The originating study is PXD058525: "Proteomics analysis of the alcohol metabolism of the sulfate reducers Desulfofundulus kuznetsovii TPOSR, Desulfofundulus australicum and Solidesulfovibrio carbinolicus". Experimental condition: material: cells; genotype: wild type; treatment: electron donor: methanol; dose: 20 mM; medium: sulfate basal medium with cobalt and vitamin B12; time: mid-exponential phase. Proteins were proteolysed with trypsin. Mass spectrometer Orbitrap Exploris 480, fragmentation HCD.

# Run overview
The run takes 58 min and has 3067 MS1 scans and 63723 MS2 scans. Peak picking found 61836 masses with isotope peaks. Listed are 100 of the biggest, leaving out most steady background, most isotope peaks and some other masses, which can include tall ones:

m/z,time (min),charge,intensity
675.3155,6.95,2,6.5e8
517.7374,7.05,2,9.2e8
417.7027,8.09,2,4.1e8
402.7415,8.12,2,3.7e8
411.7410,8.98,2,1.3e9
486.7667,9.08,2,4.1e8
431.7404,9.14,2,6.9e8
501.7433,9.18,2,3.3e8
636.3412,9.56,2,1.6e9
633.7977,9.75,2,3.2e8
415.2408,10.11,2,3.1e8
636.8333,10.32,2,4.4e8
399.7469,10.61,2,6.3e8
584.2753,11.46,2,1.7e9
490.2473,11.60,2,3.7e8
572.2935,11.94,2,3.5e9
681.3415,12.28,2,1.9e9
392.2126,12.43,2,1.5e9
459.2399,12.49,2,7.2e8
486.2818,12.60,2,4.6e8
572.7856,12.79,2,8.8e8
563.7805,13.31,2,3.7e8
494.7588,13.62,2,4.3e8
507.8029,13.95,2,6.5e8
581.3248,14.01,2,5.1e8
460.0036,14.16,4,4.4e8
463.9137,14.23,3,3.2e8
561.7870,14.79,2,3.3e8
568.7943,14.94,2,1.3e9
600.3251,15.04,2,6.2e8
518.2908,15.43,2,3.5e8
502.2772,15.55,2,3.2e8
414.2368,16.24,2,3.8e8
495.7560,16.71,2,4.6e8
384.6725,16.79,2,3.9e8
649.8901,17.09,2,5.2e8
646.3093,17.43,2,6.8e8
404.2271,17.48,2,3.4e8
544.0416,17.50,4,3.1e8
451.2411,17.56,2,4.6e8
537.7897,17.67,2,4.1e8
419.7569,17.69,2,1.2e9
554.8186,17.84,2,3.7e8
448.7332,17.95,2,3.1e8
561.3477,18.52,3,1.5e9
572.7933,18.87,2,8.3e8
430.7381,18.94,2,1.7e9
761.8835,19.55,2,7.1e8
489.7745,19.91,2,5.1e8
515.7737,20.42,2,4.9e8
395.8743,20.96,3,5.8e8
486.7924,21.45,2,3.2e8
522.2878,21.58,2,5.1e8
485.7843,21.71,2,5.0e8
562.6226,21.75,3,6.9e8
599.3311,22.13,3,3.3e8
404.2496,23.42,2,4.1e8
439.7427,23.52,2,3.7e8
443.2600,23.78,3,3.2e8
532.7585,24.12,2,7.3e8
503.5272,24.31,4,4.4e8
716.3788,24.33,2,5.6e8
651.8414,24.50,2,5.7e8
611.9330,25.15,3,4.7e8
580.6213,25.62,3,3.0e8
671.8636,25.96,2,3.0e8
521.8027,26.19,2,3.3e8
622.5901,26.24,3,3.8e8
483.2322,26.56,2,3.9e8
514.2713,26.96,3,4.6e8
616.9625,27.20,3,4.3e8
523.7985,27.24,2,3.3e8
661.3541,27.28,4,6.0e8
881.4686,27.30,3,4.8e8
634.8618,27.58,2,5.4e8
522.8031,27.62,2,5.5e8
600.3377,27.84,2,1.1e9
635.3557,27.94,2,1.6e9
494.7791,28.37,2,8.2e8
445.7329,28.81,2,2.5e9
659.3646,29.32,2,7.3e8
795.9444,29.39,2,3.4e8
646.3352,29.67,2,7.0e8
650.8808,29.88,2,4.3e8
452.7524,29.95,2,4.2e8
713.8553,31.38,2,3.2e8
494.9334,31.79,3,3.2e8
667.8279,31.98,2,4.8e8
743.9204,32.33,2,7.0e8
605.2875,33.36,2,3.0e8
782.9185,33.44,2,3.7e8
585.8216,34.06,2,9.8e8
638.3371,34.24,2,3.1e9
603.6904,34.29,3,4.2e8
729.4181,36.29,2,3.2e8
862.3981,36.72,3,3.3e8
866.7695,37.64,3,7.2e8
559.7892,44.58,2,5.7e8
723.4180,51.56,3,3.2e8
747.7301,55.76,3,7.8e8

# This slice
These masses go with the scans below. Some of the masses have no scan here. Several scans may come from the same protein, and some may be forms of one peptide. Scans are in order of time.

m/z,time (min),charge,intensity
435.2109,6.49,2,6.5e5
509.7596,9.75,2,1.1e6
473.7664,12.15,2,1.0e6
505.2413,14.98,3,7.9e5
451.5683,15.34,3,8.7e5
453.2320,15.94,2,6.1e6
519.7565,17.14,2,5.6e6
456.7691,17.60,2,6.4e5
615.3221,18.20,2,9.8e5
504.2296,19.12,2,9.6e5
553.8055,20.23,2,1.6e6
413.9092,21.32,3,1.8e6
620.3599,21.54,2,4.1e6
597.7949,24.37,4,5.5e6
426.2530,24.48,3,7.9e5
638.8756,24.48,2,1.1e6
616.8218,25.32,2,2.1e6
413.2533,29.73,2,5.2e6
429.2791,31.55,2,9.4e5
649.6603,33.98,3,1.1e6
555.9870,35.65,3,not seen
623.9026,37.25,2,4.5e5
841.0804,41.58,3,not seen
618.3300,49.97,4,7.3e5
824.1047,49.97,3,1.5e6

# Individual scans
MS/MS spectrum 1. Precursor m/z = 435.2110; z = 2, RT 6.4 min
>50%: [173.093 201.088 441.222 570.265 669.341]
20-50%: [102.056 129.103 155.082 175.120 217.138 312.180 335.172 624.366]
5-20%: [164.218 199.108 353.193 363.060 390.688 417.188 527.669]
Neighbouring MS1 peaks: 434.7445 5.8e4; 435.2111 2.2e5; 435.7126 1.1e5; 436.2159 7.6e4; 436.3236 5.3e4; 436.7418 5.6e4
Proposed peptide: AEVEEHR
Match probability: 0.99
Source protein: histidine kinase (C3Y92_01945, A0A4P6HLW8, Solidesulfovibrio carbinolicus)
What each peak is:
mz,ion
669.341,y_5
570.265,y_4
201.088,b_2
173.093,a_2
441.222,y_3
175.120,y_1
335.172,y_5^2+
312.180,y_2
102.056,E immonium
390.688,y_6-H2O^2+

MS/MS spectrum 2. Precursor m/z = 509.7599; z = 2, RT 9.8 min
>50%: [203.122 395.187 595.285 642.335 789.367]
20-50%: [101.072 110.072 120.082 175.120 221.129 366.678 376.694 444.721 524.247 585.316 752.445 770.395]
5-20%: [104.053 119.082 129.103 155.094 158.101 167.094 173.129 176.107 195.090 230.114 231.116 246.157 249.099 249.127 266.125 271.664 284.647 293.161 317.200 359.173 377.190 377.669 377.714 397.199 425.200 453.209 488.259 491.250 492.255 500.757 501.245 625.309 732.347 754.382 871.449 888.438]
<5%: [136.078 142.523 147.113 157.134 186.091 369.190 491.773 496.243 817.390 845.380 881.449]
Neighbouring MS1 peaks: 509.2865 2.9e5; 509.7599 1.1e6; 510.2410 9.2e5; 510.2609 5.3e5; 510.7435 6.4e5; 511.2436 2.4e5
Proposed peptide: FTQGPGNAAR
Match probability: 0.99
Source protein: histidine kinase (C3Y92_01945, A0A4P6HLW8, Solidesulfovibrio carbinolicus)
What each peak is:
mz,ion
642.335,y_7
770.395,y_8
120.082,F immonium
585.316,y_6
175.120,y_1
101.072,Q immonium
221.129,a_2
231.116,b_2-H2O
501.245,precursor-NH3^2+
293.161,y_6^2+
500.757,precursor-H2O^2+
871.449,y_9
488.259,y_5
377.190,y_8-NH3^2+
246.157,y_2
359.173,b_3-H2O
249.127,b_2
317.200,y_3
284.647,y_6-NH3^2+
625.309,y_7-NH3
Further peaks fit a co-eluting peptide: MVGHAAYDR, 2+, precursor 510.24. Ions: b_4 425.200, y_3 453.209, y_4 524.247, y_5 595.285, y_6 732.347, y_7 789.367, y_8 888.438

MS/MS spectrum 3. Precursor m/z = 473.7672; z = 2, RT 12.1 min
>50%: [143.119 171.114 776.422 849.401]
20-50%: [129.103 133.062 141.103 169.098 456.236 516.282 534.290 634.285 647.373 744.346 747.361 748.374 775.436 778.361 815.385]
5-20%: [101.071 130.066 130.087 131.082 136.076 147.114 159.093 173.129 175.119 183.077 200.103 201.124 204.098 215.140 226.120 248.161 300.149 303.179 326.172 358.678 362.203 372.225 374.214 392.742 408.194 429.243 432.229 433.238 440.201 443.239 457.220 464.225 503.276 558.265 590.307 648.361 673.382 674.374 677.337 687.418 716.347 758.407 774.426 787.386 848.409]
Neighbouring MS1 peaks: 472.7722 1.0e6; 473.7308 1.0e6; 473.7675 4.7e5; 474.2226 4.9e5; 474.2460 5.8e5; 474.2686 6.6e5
Proposed peptide: AVELTASQK
Match probability: 0.99
Source protein: histidine kinase (C3Y92_01945, A0A4P6HLW8, Solidesulfovibrio carbinolicus)
What each peak is:
mz,ion
143.119,a_2
776.422,y_7
171.114,b_2
129.103,y_1-H2O
534.290,y_5
647.373,y_6
516.282,y_5-H2O
147.114,y_1
758.407,y_7-H2O
362.203,y_3
429.243,y_8-H2O^2+
433.238,y_4
130.087,y_1-NH3
101.071,Q immonium

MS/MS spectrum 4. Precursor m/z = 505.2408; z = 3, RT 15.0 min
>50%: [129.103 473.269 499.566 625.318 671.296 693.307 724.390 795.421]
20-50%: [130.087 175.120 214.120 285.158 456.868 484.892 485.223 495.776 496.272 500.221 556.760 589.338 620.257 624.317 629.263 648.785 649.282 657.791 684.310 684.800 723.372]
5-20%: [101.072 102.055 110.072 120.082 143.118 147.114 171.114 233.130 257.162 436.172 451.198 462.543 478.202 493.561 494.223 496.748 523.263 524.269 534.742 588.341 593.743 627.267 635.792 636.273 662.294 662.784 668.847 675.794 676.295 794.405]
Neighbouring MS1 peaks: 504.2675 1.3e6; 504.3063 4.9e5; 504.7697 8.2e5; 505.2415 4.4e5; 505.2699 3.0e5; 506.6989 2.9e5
Proposed peptide: unidentified

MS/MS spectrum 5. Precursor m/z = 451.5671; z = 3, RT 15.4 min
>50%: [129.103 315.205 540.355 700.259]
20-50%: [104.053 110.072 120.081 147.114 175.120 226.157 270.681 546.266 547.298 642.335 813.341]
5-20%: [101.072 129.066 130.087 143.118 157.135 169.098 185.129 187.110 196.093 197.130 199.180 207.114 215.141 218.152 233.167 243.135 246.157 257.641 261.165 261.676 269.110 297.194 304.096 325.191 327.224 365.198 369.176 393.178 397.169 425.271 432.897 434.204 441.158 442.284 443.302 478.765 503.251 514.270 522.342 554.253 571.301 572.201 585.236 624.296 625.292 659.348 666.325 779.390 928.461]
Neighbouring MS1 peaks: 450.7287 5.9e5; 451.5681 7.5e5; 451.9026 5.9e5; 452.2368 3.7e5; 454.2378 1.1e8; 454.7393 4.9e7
Proposed peptide: GAMHGMDIPKPAK
Match probability: 0.99
Source protein: Copper oxidase (C3Y92_03620, A0A4P6HYG7, Solidesulfovibrio carbinolicus)
What each peak is:
mz,ion
700.259,b_7
315.205,y_3
540.355,y_5
129.103,y_1-H2O
547.298,y_10^2+
104.053,M immonium
270.681,y_5^2+
226.157,PK internal
110.072,H immonium
147.114,y_1
813.341,b_8
130.087,y_1-NH3
441.158,HGMD internal
101.072,a_2
297.194,y_3-H2O
397.169,b_4
218.152,y_2
129.066,b_2
443.302,y_4
269.110,MH internal
478.765,y_9^2+
369.176,a_4
585.236,b_6
169.098,PA internal
304.096,GMD internal
327.224,y_6^2+

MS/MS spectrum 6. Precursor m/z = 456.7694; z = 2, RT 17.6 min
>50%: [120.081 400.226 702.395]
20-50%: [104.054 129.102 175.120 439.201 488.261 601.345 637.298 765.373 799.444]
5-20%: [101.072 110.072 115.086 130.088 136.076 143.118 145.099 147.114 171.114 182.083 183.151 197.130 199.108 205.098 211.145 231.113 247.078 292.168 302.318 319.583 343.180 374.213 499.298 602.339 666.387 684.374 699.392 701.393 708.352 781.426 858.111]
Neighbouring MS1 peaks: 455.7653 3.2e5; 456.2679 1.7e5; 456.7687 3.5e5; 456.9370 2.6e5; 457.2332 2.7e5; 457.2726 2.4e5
Proposed peptide: LPTLNQAR
Match probability: 0.99
Source protein: Two-component system response regulator (C3Y92_05540, A0A4P6HHX1, Solidesulfovibrio carbinolicus)
What each peak is:
mz,ion
400.226,y_7^2+
702.395,y_6
799.444,y_7
601.345,y_5
488.261,y_4
175.120,y_1
183.151,a_2
171.114,PT-CO internal
101.072,Q immonium
211.145,b_2
199.108,PT internal
374.213,y_3

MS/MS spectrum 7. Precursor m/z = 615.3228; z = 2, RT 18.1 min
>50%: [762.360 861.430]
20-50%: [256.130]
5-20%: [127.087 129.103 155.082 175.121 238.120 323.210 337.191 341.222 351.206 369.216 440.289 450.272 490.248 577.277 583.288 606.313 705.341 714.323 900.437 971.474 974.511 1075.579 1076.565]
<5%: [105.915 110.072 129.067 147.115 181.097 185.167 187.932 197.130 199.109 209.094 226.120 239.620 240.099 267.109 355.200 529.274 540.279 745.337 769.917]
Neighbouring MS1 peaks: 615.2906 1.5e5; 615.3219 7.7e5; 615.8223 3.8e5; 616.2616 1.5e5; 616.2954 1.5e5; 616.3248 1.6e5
Proposed peptide: GPTIVGQSPSMR
Match probability: 0.99
Source protein: Sigma-54-dependent Fis family transcriptional regulator (C3Y92_04970, A0A4P6HHX0, Solidesulfovibrio carbinolicus)
What each peak is:
mz,ion
762.360,y_7
861.430,y_8
256.130,b_3
974.511,y_9
238.120,b_3-H2O
155.082,b_2
577.277,y_5
1075.579,y_10
127.087,a_2
341.222,a_4
705.341,y_6
351.206,b_4-H2O
490.248,y_4
450.272,b_5-H2O
369.216,b_4
175.121,y_1
606.313,precursor-H2O^2+
181.097,PT-H2O internal
199.109,PT internal
745.337,y_7-NH3
529.274,y_10-H2O^2+

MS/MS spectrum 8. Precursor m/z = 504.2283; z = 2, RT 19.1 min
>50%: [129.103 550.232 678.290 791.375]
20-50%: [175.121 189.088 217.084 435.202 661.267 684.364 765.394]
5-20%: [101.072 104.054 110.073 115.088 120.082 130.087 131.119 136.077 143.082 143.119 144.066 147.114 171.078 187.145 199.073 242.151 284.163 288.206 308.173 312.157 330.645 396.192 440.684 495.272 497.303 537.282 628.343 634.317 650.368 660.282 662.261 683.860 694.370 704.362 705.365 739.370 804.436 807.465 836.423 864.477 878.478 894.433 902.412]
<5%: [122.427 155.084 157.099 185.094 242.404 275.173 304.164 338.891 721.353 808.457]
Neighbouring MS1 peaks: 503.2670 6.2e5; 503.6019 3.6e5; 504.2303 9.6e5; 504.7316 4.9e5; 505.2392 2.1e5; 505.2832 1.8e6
Proposed peptide: DTLQDMER
Match probability: 0.99
Source protein: Sigma-54-dependent Fis family transcriptional regulator (C3Y92_04970, A0A4P6HHX0, Solidesulfovibrio carbinolicus)
What each peak is:
mz,ion
678.290,y_5
550.232,y_4
791.375,y_6
189.088,a_2
661.267,y_5-NH3
217.084,b_2
175.121,y_1
435.202,y_3
199.073,b_2-H2O
312.157,b_3-H2O
101.072,Q immonium
396.192,y_6^2+
660.282,y_5-H2O
330.645,y_5-H2O^2+
104.054,M immonium
242.151,LQ internal
304.164,y_2

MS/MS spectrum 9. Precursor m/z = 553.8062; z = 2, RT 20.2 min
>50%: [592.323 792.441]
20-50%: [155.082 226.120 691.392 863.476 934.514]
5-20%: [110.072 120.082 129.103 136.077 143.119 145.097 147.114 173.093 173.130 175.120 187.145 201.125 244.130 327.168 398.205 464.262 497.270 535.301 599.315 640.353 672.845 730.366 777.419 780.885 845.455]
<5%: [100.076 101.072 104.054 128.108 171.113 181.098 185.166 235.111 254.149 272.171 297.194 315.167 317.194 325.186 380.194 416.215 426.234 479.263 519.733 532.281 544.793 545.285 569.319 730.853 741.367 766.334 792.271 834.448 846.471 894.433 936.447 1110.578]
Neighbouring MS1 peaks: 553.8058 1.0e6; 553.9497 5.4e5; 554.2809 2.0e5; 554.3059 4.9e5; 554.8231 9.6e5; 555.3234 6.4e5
Proposed peptide: ATAATVGAFAAR
Match probability: 0.99
Source protein: histidine kinase (C3Y92_01945, A0A4P6HLW8, Solidesulfovibrio carbinolicus)
What each peak is:
mz,ion
592.323,y_6
792.441,y_8
691.392,y_7
226.120,b_3-H2O
863.476,y_9
934.514,y_10
155.082,b_2-H2O
244.130,b_3
173.093,b_2
173.130,TV-CO internal
175.120,y_1
145.097,a_2
201.125,TV internal
120.082,F immonium
535.301,y_5
398.205,b_5-H2O
464.262,y_4
497.270,b_6-H2O
545.285,precursor-NH3^2+
544.793,precursor-H2O^2+
416.215,b_5
315.167,b_4
317.194,y_3

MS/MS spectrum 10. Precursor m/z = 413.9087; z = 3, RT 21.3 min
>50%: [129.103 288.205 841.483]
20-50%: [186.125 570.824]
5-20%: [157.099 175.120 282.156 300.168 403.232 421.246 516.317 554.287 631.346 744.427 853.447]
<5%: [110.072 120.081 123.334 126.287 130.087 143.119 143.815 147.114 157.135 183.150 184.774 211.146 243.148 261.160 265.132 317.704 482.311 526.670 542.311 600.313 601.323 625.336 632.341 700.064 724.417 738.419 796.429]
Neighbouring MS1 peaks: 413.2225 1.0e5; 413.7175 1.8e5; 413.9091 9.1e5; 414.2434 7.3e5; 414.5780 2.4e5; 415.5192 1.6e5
Proposed peptide: VGGGKPIDIDIR
Match probability: 0.99
Source protein: Sigma-54-dependent Fis family transcriptional regulator (C3Y92_04970, A0A4P6HHX0, Solidesulfovibrio carbinolicus)
What each peak is:
mz,ion
841.483,y_7
129.103,a_2
288.205,y_2
570.824,y_11^2+
186.125,a_3
631.346,y_5
516.317,y_4
175.120,y_1
554.287,PIDID internal
157.099,b_2
300.168,GGGK internal
744.427,y_6
421.246,y_7^2+
403.232,y_3
243.148,GGK internal
542.311,y_10^2+
183.150,PI-CO internal
211.146,PI internal

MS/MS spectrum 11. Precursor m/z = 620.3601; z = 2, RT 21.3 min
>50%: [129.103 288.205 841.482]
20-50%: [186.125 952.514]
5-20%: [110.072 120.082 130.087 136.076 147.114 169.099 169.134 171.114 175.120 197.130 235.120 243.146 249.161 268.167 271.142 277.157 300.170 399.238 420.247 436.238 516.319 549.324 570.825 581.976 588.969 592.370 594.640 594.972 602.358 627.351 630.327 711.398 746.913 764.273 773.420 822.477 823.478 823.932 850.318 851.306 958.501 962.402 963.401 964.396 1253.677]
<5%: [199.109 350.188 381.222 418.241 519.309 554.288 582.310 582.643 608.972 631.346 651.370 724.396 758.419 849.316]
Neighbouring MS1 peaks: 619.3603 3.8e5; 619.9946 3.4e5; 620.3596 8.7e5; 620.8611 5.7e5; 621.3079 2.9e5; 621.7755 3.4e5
The same neutral mass as scan 10, in a different charge state and at about the same time. Recurring here: scan 10's y_1, y_2, y_4, y_5, y_7 and y_11^2+.
Proposed peptide: VGGGKPIDIDIR
Match probability: 0.99
Source protein: Sigma-54-dependent Fis family transcriptional regulator (C3Y92_04970, A0A4P6HHX0, Solidesulfovibrio carbinolicus)
What each peak is:
mz,ion
841.482,y_7
129.103,a_2
288.205,y_2
952.514,b_10
186.125,a_3
570.825,y_11^2+
399.238,b_5
516.319,y_4
243.146,a_4
175.120,y_1
300.170,GGGK internal
823.478,y_7-H2O
271.142,b_4
554.288,PIDID internal
631.346,y_5

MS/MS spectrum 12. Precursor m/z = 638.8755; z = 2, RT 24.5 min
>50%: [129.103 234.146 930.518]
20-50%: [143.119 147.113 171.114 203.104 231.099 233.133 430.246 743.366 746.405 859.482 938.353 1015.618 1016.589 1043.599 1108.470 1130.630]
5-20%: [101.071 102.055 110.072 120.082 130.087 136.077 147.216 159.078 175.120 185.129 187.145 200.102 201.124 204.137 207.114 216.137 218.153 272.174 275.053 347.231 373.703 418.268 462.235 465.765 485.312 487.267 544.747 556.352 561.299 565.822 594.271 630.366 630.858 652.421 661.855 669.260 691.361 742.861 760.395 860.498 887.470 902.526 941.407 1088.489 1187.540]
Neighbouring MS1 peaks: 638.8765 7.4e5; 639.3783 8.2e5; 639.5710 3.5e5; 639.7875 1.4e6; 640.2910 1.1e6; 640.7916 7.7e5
Proposed peptide: RFGGTGLGLAISK
Match probability: 0.85
Source protein: histidine kinase (C3Y92_01945, A0A4P6HLW8, Solidesulfovibrio carbinolicus)
What each peak is:
mz,ion
930.518,b_10
234.146,y_2
129.103,y_1-H2O
1043.599,b_11
147.113,y_1
746.405,b_8
143.119,GL-CO internal
859.482,b_9
430.246,b_9^2+
1130.630,b_12
171.114,GL internal
120.082,F immonium
347.231,y_3
130.087,y_1-NH3
373.703,b_8^2+
418.268,y_4
902.526,a_10
465.765,b_10^2+
630.366,precursor-NH3^2+
201.124,IS internal
216.137,y_2-H2O
159.078,GT internal
565.822,b_12^2+
185.129,LA internal

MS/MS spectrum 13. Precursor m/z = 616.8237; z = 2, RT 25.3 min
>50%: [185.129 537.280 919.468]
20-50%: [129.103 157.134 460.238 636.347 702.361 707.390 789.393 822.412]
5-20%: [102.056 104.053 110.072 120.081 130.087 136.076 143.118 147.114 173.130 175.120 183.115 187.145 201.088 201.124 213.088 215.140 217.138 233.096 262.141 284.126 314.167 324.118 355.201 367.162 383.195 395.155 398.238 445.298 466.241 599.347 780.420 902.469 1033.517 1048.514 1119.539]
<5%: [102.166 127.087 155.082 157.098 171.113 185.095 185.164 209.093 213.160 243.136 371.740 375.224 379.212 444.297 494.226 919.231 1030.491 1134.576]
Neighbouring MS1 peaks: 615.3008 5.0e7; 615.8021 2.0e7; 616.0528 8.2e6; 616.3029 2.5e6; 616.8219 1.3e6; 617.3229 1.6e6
Proposed peptide: LAEPDAVASGFR
Match probability: 0.99
Source protein: histidine kinase (C3Y92_01945, A0A4P6HLW8, Solidesulfovibrio carbinolicus)
What each peak is:
mz,ion
919.468,y_9
537.280,y_5
185.129,b_2
157.134,a_2
460.238,y_9^2+
707.390,y_7
636.347,y_6
822.412,y_8
466.241,y_4
1048.514,y_10
284.126,PDA internal
102.056,E immonium
213.088,PD internal
314.167,b_3
175.120,y_1
120.081,F immonium
201.088,AE internal
143.118,AV-CO internal
1119.539,y_11
383.195,PDAV internal
171.113,AV internal
379.212,y_3
1030.491,y_10-H2O

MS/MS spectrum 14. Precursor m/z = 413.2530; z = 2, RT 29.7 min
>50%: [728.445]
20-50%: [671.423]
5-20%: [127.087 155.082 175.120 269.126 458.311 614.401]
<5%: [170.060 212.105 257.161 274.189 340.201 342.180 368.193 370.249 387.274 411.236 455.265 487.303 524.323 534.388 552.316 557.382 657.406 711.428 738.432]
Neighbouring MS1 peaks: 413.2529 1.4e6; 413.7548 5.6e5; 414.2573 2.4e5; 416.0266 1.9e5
Proposed peptide: GPINVAVR
Match probability: 0.35
Lower-ranked matches: PNGLLVGR - 0.25
Different peptides fit this precursor.
Source protein: F420-non-reducing hydrogenase subunit A (SAMN02745219_03289, A0A1M6M0R8, Desulfofundulus thermosubterraneus), if the peptide is right
What each peak is (first sequence):
mz,ion
671.423,y_6
155.082,b_2
127.087,a_2
175.120,y_1
552.316,b_6
257.161,y_2-NH3
274.189,y_2
524.323,a_6

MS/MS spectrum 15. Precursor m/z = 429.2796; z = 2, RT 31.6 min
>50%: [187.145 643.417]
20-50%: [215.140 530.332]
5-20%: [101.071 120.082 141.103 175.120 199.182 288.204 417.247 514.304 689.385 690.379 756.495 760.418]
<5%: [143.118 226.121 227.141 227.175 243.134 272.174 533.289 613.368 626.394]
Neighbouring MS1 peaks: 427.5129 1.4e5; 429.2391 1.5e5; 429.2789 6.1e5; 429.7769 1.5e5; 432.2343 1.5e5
Proposed peptide: TLLLELR
Match probability: 0.98
Source protein: Sigma-54-dependent Fis family transcriptional regulator (C3Y92_04970, A0A4P6HHX0, Solidesulfovibrio carbinolicus)
What each peak is:
mz,ion
643.417,y_5
187.145,a_2
530.332,y_4
215.140,b_2
417.247,y_3
288.204,y_2
175.120,y_1
199.182,LL-CO internal
756.495,y_6
227.175,LL internal
626.394,y_5-NH3
243.134,LE internal

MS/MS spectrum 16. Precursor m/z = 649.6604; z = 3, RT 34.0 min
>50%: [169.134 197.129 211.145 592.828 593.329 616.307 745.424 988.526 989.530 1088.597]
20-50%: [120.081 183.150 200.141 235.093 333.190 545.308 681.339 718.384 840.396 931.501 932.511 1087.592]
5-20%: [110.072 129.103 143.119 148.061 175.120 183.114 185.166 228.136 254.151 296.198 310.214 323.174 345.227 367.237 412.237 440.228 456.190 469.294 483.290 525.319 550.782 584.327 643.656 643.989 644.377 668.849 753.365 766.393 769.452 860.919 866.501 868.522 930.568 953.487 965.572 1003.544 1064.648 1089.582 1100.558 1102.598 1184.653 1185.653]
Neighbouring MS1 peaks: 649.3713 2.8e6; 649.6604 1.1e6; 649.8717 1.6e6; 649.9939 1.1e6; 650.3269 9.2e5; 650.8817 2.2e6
Proposed peptide: QVGMGLGGFFISHPADGTR
Match probability: 0.99
Source protein: Copper oxidase (C3Y92_03620, A0A4P6HYG7, Solidesulfovibrio carbinolicus)
What each peak is:
mz,ion
616.307,y_6
840.396,y_8
200.141,a_2
681.339,y_13^2+
120.081,F immonium
333.190,y_3
643.989,precursor-NH3^3+
110.072,H immonium
766.393,y_15^2+
953.487,y_9
753.365,y_7
175.120,y_1
643.656,precursor-H2O^3+
456.190,b_5-NH3
228.136,b_2
550.782,y_10^2+
1100.558,y_10
Further peaks fit a co-eluting peptide: LPVGWTVAEGLR, 2+, precursor 649.37. Ions: b_2 211.145, b_3 310.214, y_3 345.227, b_4 367.237, y_5 545.308, y_6 644.377, y_7 745.424, y_8 931.501, y_9 988.526, y_10 1087.592, y_11 1184.653

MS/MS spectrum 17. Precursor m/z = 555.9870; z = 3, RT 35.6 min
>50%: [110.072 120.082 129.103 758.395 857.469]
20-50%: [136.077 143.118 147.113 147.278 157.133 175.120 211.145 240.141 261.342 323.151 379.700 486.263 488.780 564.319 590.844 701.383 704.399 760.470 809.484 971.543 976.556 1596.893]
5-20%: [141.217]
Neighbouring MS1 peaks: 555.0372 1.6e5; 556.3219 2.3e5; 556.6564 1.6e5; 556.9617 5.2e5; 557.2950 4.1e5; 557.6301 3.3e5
Proposed peptide: KEDLPLLVGHFLER
Match probability: 0.90
Source protein: Sigma-54-dependent Fis family transcriptional regulator (C3Y92_04970, A0A4P6HHX0, Solidesulfovibrio carbinolicus)
What each peak is:
mz,ion
758.395,y_6
857.469,y_7
110.072,H immonium
120.082,F immonium
590.844,y_10^2+
564.319,y_4
809.484,b_7
211.145,LP internal
701.383,y_5
486.263,b_4
379.700,y_6^2+
175.120,y_1
240.141,b_2-H2O

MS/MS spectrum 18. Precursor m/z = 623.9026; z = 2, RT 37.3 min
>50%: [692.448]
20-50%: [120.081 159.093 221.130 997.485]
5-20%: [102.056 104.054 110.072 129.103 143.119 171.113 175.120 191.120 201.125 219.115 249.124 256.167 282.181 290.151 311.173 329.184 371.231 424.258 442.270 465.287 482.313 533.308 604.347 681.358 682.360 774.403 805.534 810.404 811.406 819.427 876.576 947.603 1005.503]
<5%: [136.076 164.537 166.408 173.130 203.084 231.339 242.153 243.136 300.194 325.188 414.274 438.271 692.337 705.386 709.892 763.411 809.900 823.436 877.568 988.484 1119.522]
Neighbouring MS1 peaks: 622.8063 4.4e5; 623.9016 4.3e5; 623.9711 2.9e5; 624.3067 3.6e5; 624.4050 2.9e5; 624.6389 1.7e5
Proposed peptide: LSVAAIPLPPLR
Match probability: 0.99
Source protein: Sigma-54-dependent Fis family transcriptional regulator (C3Y92_04970, A0A4P6HHX0, Solidesulfovibrio carbinolicus)
What each peak is:
mz,ion
692.448,y_6
424.258,b_5-H2O
175.120,y_1
876.576,y_8
947.603,y_9
805.534,y_7
442.270,b_5
282.181,b_3-H2O
256.167,AAI internal
482.313,y_4
465.287,y_4-NH3
329.184,SVAA internal
201.125,b_2
371.231,b_4
173.130,a_2
242.153,VAA internal
300.194,b_3
414.274,a_5
Further peaks fit a co-eluting peptide: FAAMAEIMGENTAGLSTR, 3+, precursor 623.97. Ions: b_2 219.115, b_3 290.151, y_5 533.308, y_6 604.347, y_10 1005.503

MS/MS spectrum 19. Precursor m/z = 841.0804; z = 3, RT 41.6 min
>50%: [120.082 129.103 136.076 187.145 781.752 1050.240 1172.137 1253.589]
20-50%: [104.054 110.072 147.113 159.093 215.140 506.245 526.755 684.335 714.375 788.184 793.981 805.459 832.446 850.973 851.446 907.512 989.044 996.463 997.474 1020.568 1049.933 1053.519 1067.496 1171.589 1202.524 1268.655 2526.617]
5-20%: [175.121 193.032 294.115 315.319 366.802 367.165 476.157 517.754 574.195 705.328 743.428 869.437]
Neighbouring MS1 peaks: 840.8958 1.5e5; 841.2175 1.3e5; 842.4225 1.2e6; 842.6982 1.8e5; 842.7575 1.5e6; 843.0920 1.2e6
Proposed peptide: SVRPEDPTTSVVWAFDDITEEK
Match probability: 0.90
Source protein: histidine kinase (C3Y92_01945, A0A4P6HLW8, Solidesulfovibrio carbinolicus)
What each peak is:
mz,ion
129.103,y_1-H2O
120.082,F immonium
1253.589,y_10
159.093,W immonium
1268.655,b_12
1067.496,y_9
526.755,b_10-H2O^2+
684.335,b_6
996.463,y_8
506.245,y_4
147.113,y_1

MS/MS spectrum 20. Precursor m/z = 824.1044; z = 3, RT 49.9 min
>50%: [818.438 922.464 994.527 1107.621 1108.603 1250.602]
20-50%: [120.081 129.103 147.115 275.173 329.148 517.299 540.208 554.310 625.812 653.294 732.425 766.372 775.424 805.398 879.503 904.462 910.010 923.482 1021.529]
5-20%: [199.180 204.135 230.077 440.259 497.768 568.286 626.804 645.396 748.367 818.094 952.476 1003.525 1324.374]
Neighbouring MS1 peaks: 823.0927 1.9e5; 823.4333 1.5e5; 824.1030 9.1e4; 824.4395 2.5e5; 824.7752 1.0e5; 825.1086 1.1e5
Proposed peptide: ESADHLLGVVNDILDFSKIEAGK
Match probability: 0.99
Source protein: histidine kinase (C3Y92_01945, A0A4P6HLW8, Solidesulfovibrio carbinolicus)
What each peak is:
mz,ion
994.527,y_9
1107.621,y_10
1250.602,b_12
922.464,b_9
818.438,precursor-NH3^3+
625.812,b_12^2+
732.425,y_7
554.310,y_10^2+
653.294,b_6
766.372,b_7
1021.529,b_10
904.462,b_9-H2O
879.503,y_8
129.103,y_1-H2O
329.148,VND internal
540.208,b_5
275.173,y_3
147.115,y_1
517.299,y_5
120.081,F immonium
805.398,b_8-H2O
818.094,precursor-H2O^3+
1003.525,b_10-H2O
748.367,b_7-H2O
440.259,y_8^2+
230.077,ND internal
204.135,y_2
645.396,y_6
497.768,y_9^2+
568.286,b_11^2+

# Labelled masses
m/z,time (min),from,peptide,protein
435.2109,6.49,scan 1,AEVEEHR,histidine kinase (A0A4P6HLW8)
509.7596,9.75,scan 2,FTQGPGNAAR,histidine kinase (A0A4P6HLW8)
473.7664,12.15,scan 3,AVELTASQK,histidine kinase (A0A4P6HLW8)
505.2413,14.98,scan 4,unknown,-
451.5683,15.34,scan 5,GAMHGMDIPKPAK,Copper oxidase (A0A4P6HYG7)
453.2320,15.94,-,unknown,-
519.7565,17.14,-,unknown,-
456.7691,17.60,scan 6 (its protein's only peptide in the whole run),LPTLNQAR,Two-component system response regulator (A0A4P6HHX1) (rests on one peptide)
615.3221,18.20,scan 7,GPTIVGQSPSMR,Sigma-54-dependent Fis family transcriptional regulator (A0A4P6HHX0)
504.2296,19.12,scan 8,DTLQDMER,Sigma-54-dependent Fis family transcriptional regulator (A0A4P6HHX0)
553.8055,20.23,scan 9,ATAATVGAFAAR,histidine kinase (A0A4P6HLW8)
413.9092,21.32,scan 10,VGGGKPIDIDIR,Sigma-54-dependent Fis family transcriptional regulator (A0A4P6HHX0)
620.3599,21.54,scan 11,VGGGKPIDIDIR,Sigma-54-dependent Fis family transcriptional regulator (A0A4P6HHX0)
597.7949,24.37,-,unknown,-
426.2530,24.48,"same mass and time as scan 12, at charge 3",RFGGTGLGLAISK,histidine kinase (A0A4P6HLW8)
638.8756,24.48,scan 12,RFGGTGLGLAISK,histidine kinase (A0A4P6HLW8)
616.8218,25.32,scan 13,LAEPDAVASGFR,histidine kinase (A0A4P6HLW8)
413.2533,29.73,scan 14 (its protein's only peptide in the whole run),GPINVAVR (only a guess),"F420-non-reducing hydrogenase subunit A (A0A1M6M0R8), if the peptide is right (rests on one peptide)"
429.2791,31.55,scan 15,TLLLELR,Sigma-54-dependent Fis family transcriptional regulator (A0A4P6HHX0)
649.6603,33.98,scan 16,QVGMGLGGFFISHPADGTR,Copper oxidase (A0A4P6HYG7)
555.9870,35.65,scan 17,KEDLPLLVGHFLER,Sigma-54-dependent Fis family transcriptional regulator (A0A4P6HHX0)
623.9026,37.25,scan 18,LSVAAIPLPPLR,Sigma-54-dependent Fis family transcriptional regulator (A0A4P6HHX0)
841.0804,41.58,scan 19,SVRPEDPTTSVVWAFDDITEEK,histidine kinase (A0A4P6HLW8)
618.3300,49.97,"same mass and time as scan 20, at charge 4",ESADHLLGVVNDILDFSKIEAGK,histidine kinase (A0A4P6HLW8)
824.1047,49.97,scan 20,ESADHLLGVVNDILDFSKIEAGK,histidine kinase (A0A4P6HLW8)

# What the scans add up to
- Scans 1, 2, 3, 9, 12, 13, 19 and 20: 8 peptides of histidine kinase (C3Y92_01945, A0A4P6HLW8, Solidesulfovibrio carbinolicus). These scans cover residues 250-256, 354-365, 518-539, 602-624, 644-652, 737-759 and 1015-1026 of its 1070 residues.
- Scans 5 and 16: 2 peptides of Copper oxidase (C3Y92_03620, A0A4P6HYG7, Solidesulfovibrio carbinolicus). These scans cover residues 153-165 and 251-269 of its 458 residues.
- Scans 7, 8, 10, 11, 15, 17 and 18: 6 peptides of Sigma-54-dependent Fis family transcriptional regulator (C3Y92_04970, A0A4P6HHX0, Solidesulfovibrio carbinolicus). These scans cover residues 122-128, 139-150, 266-277, 303-314, 317-330 and 412-419 of its 484 residues.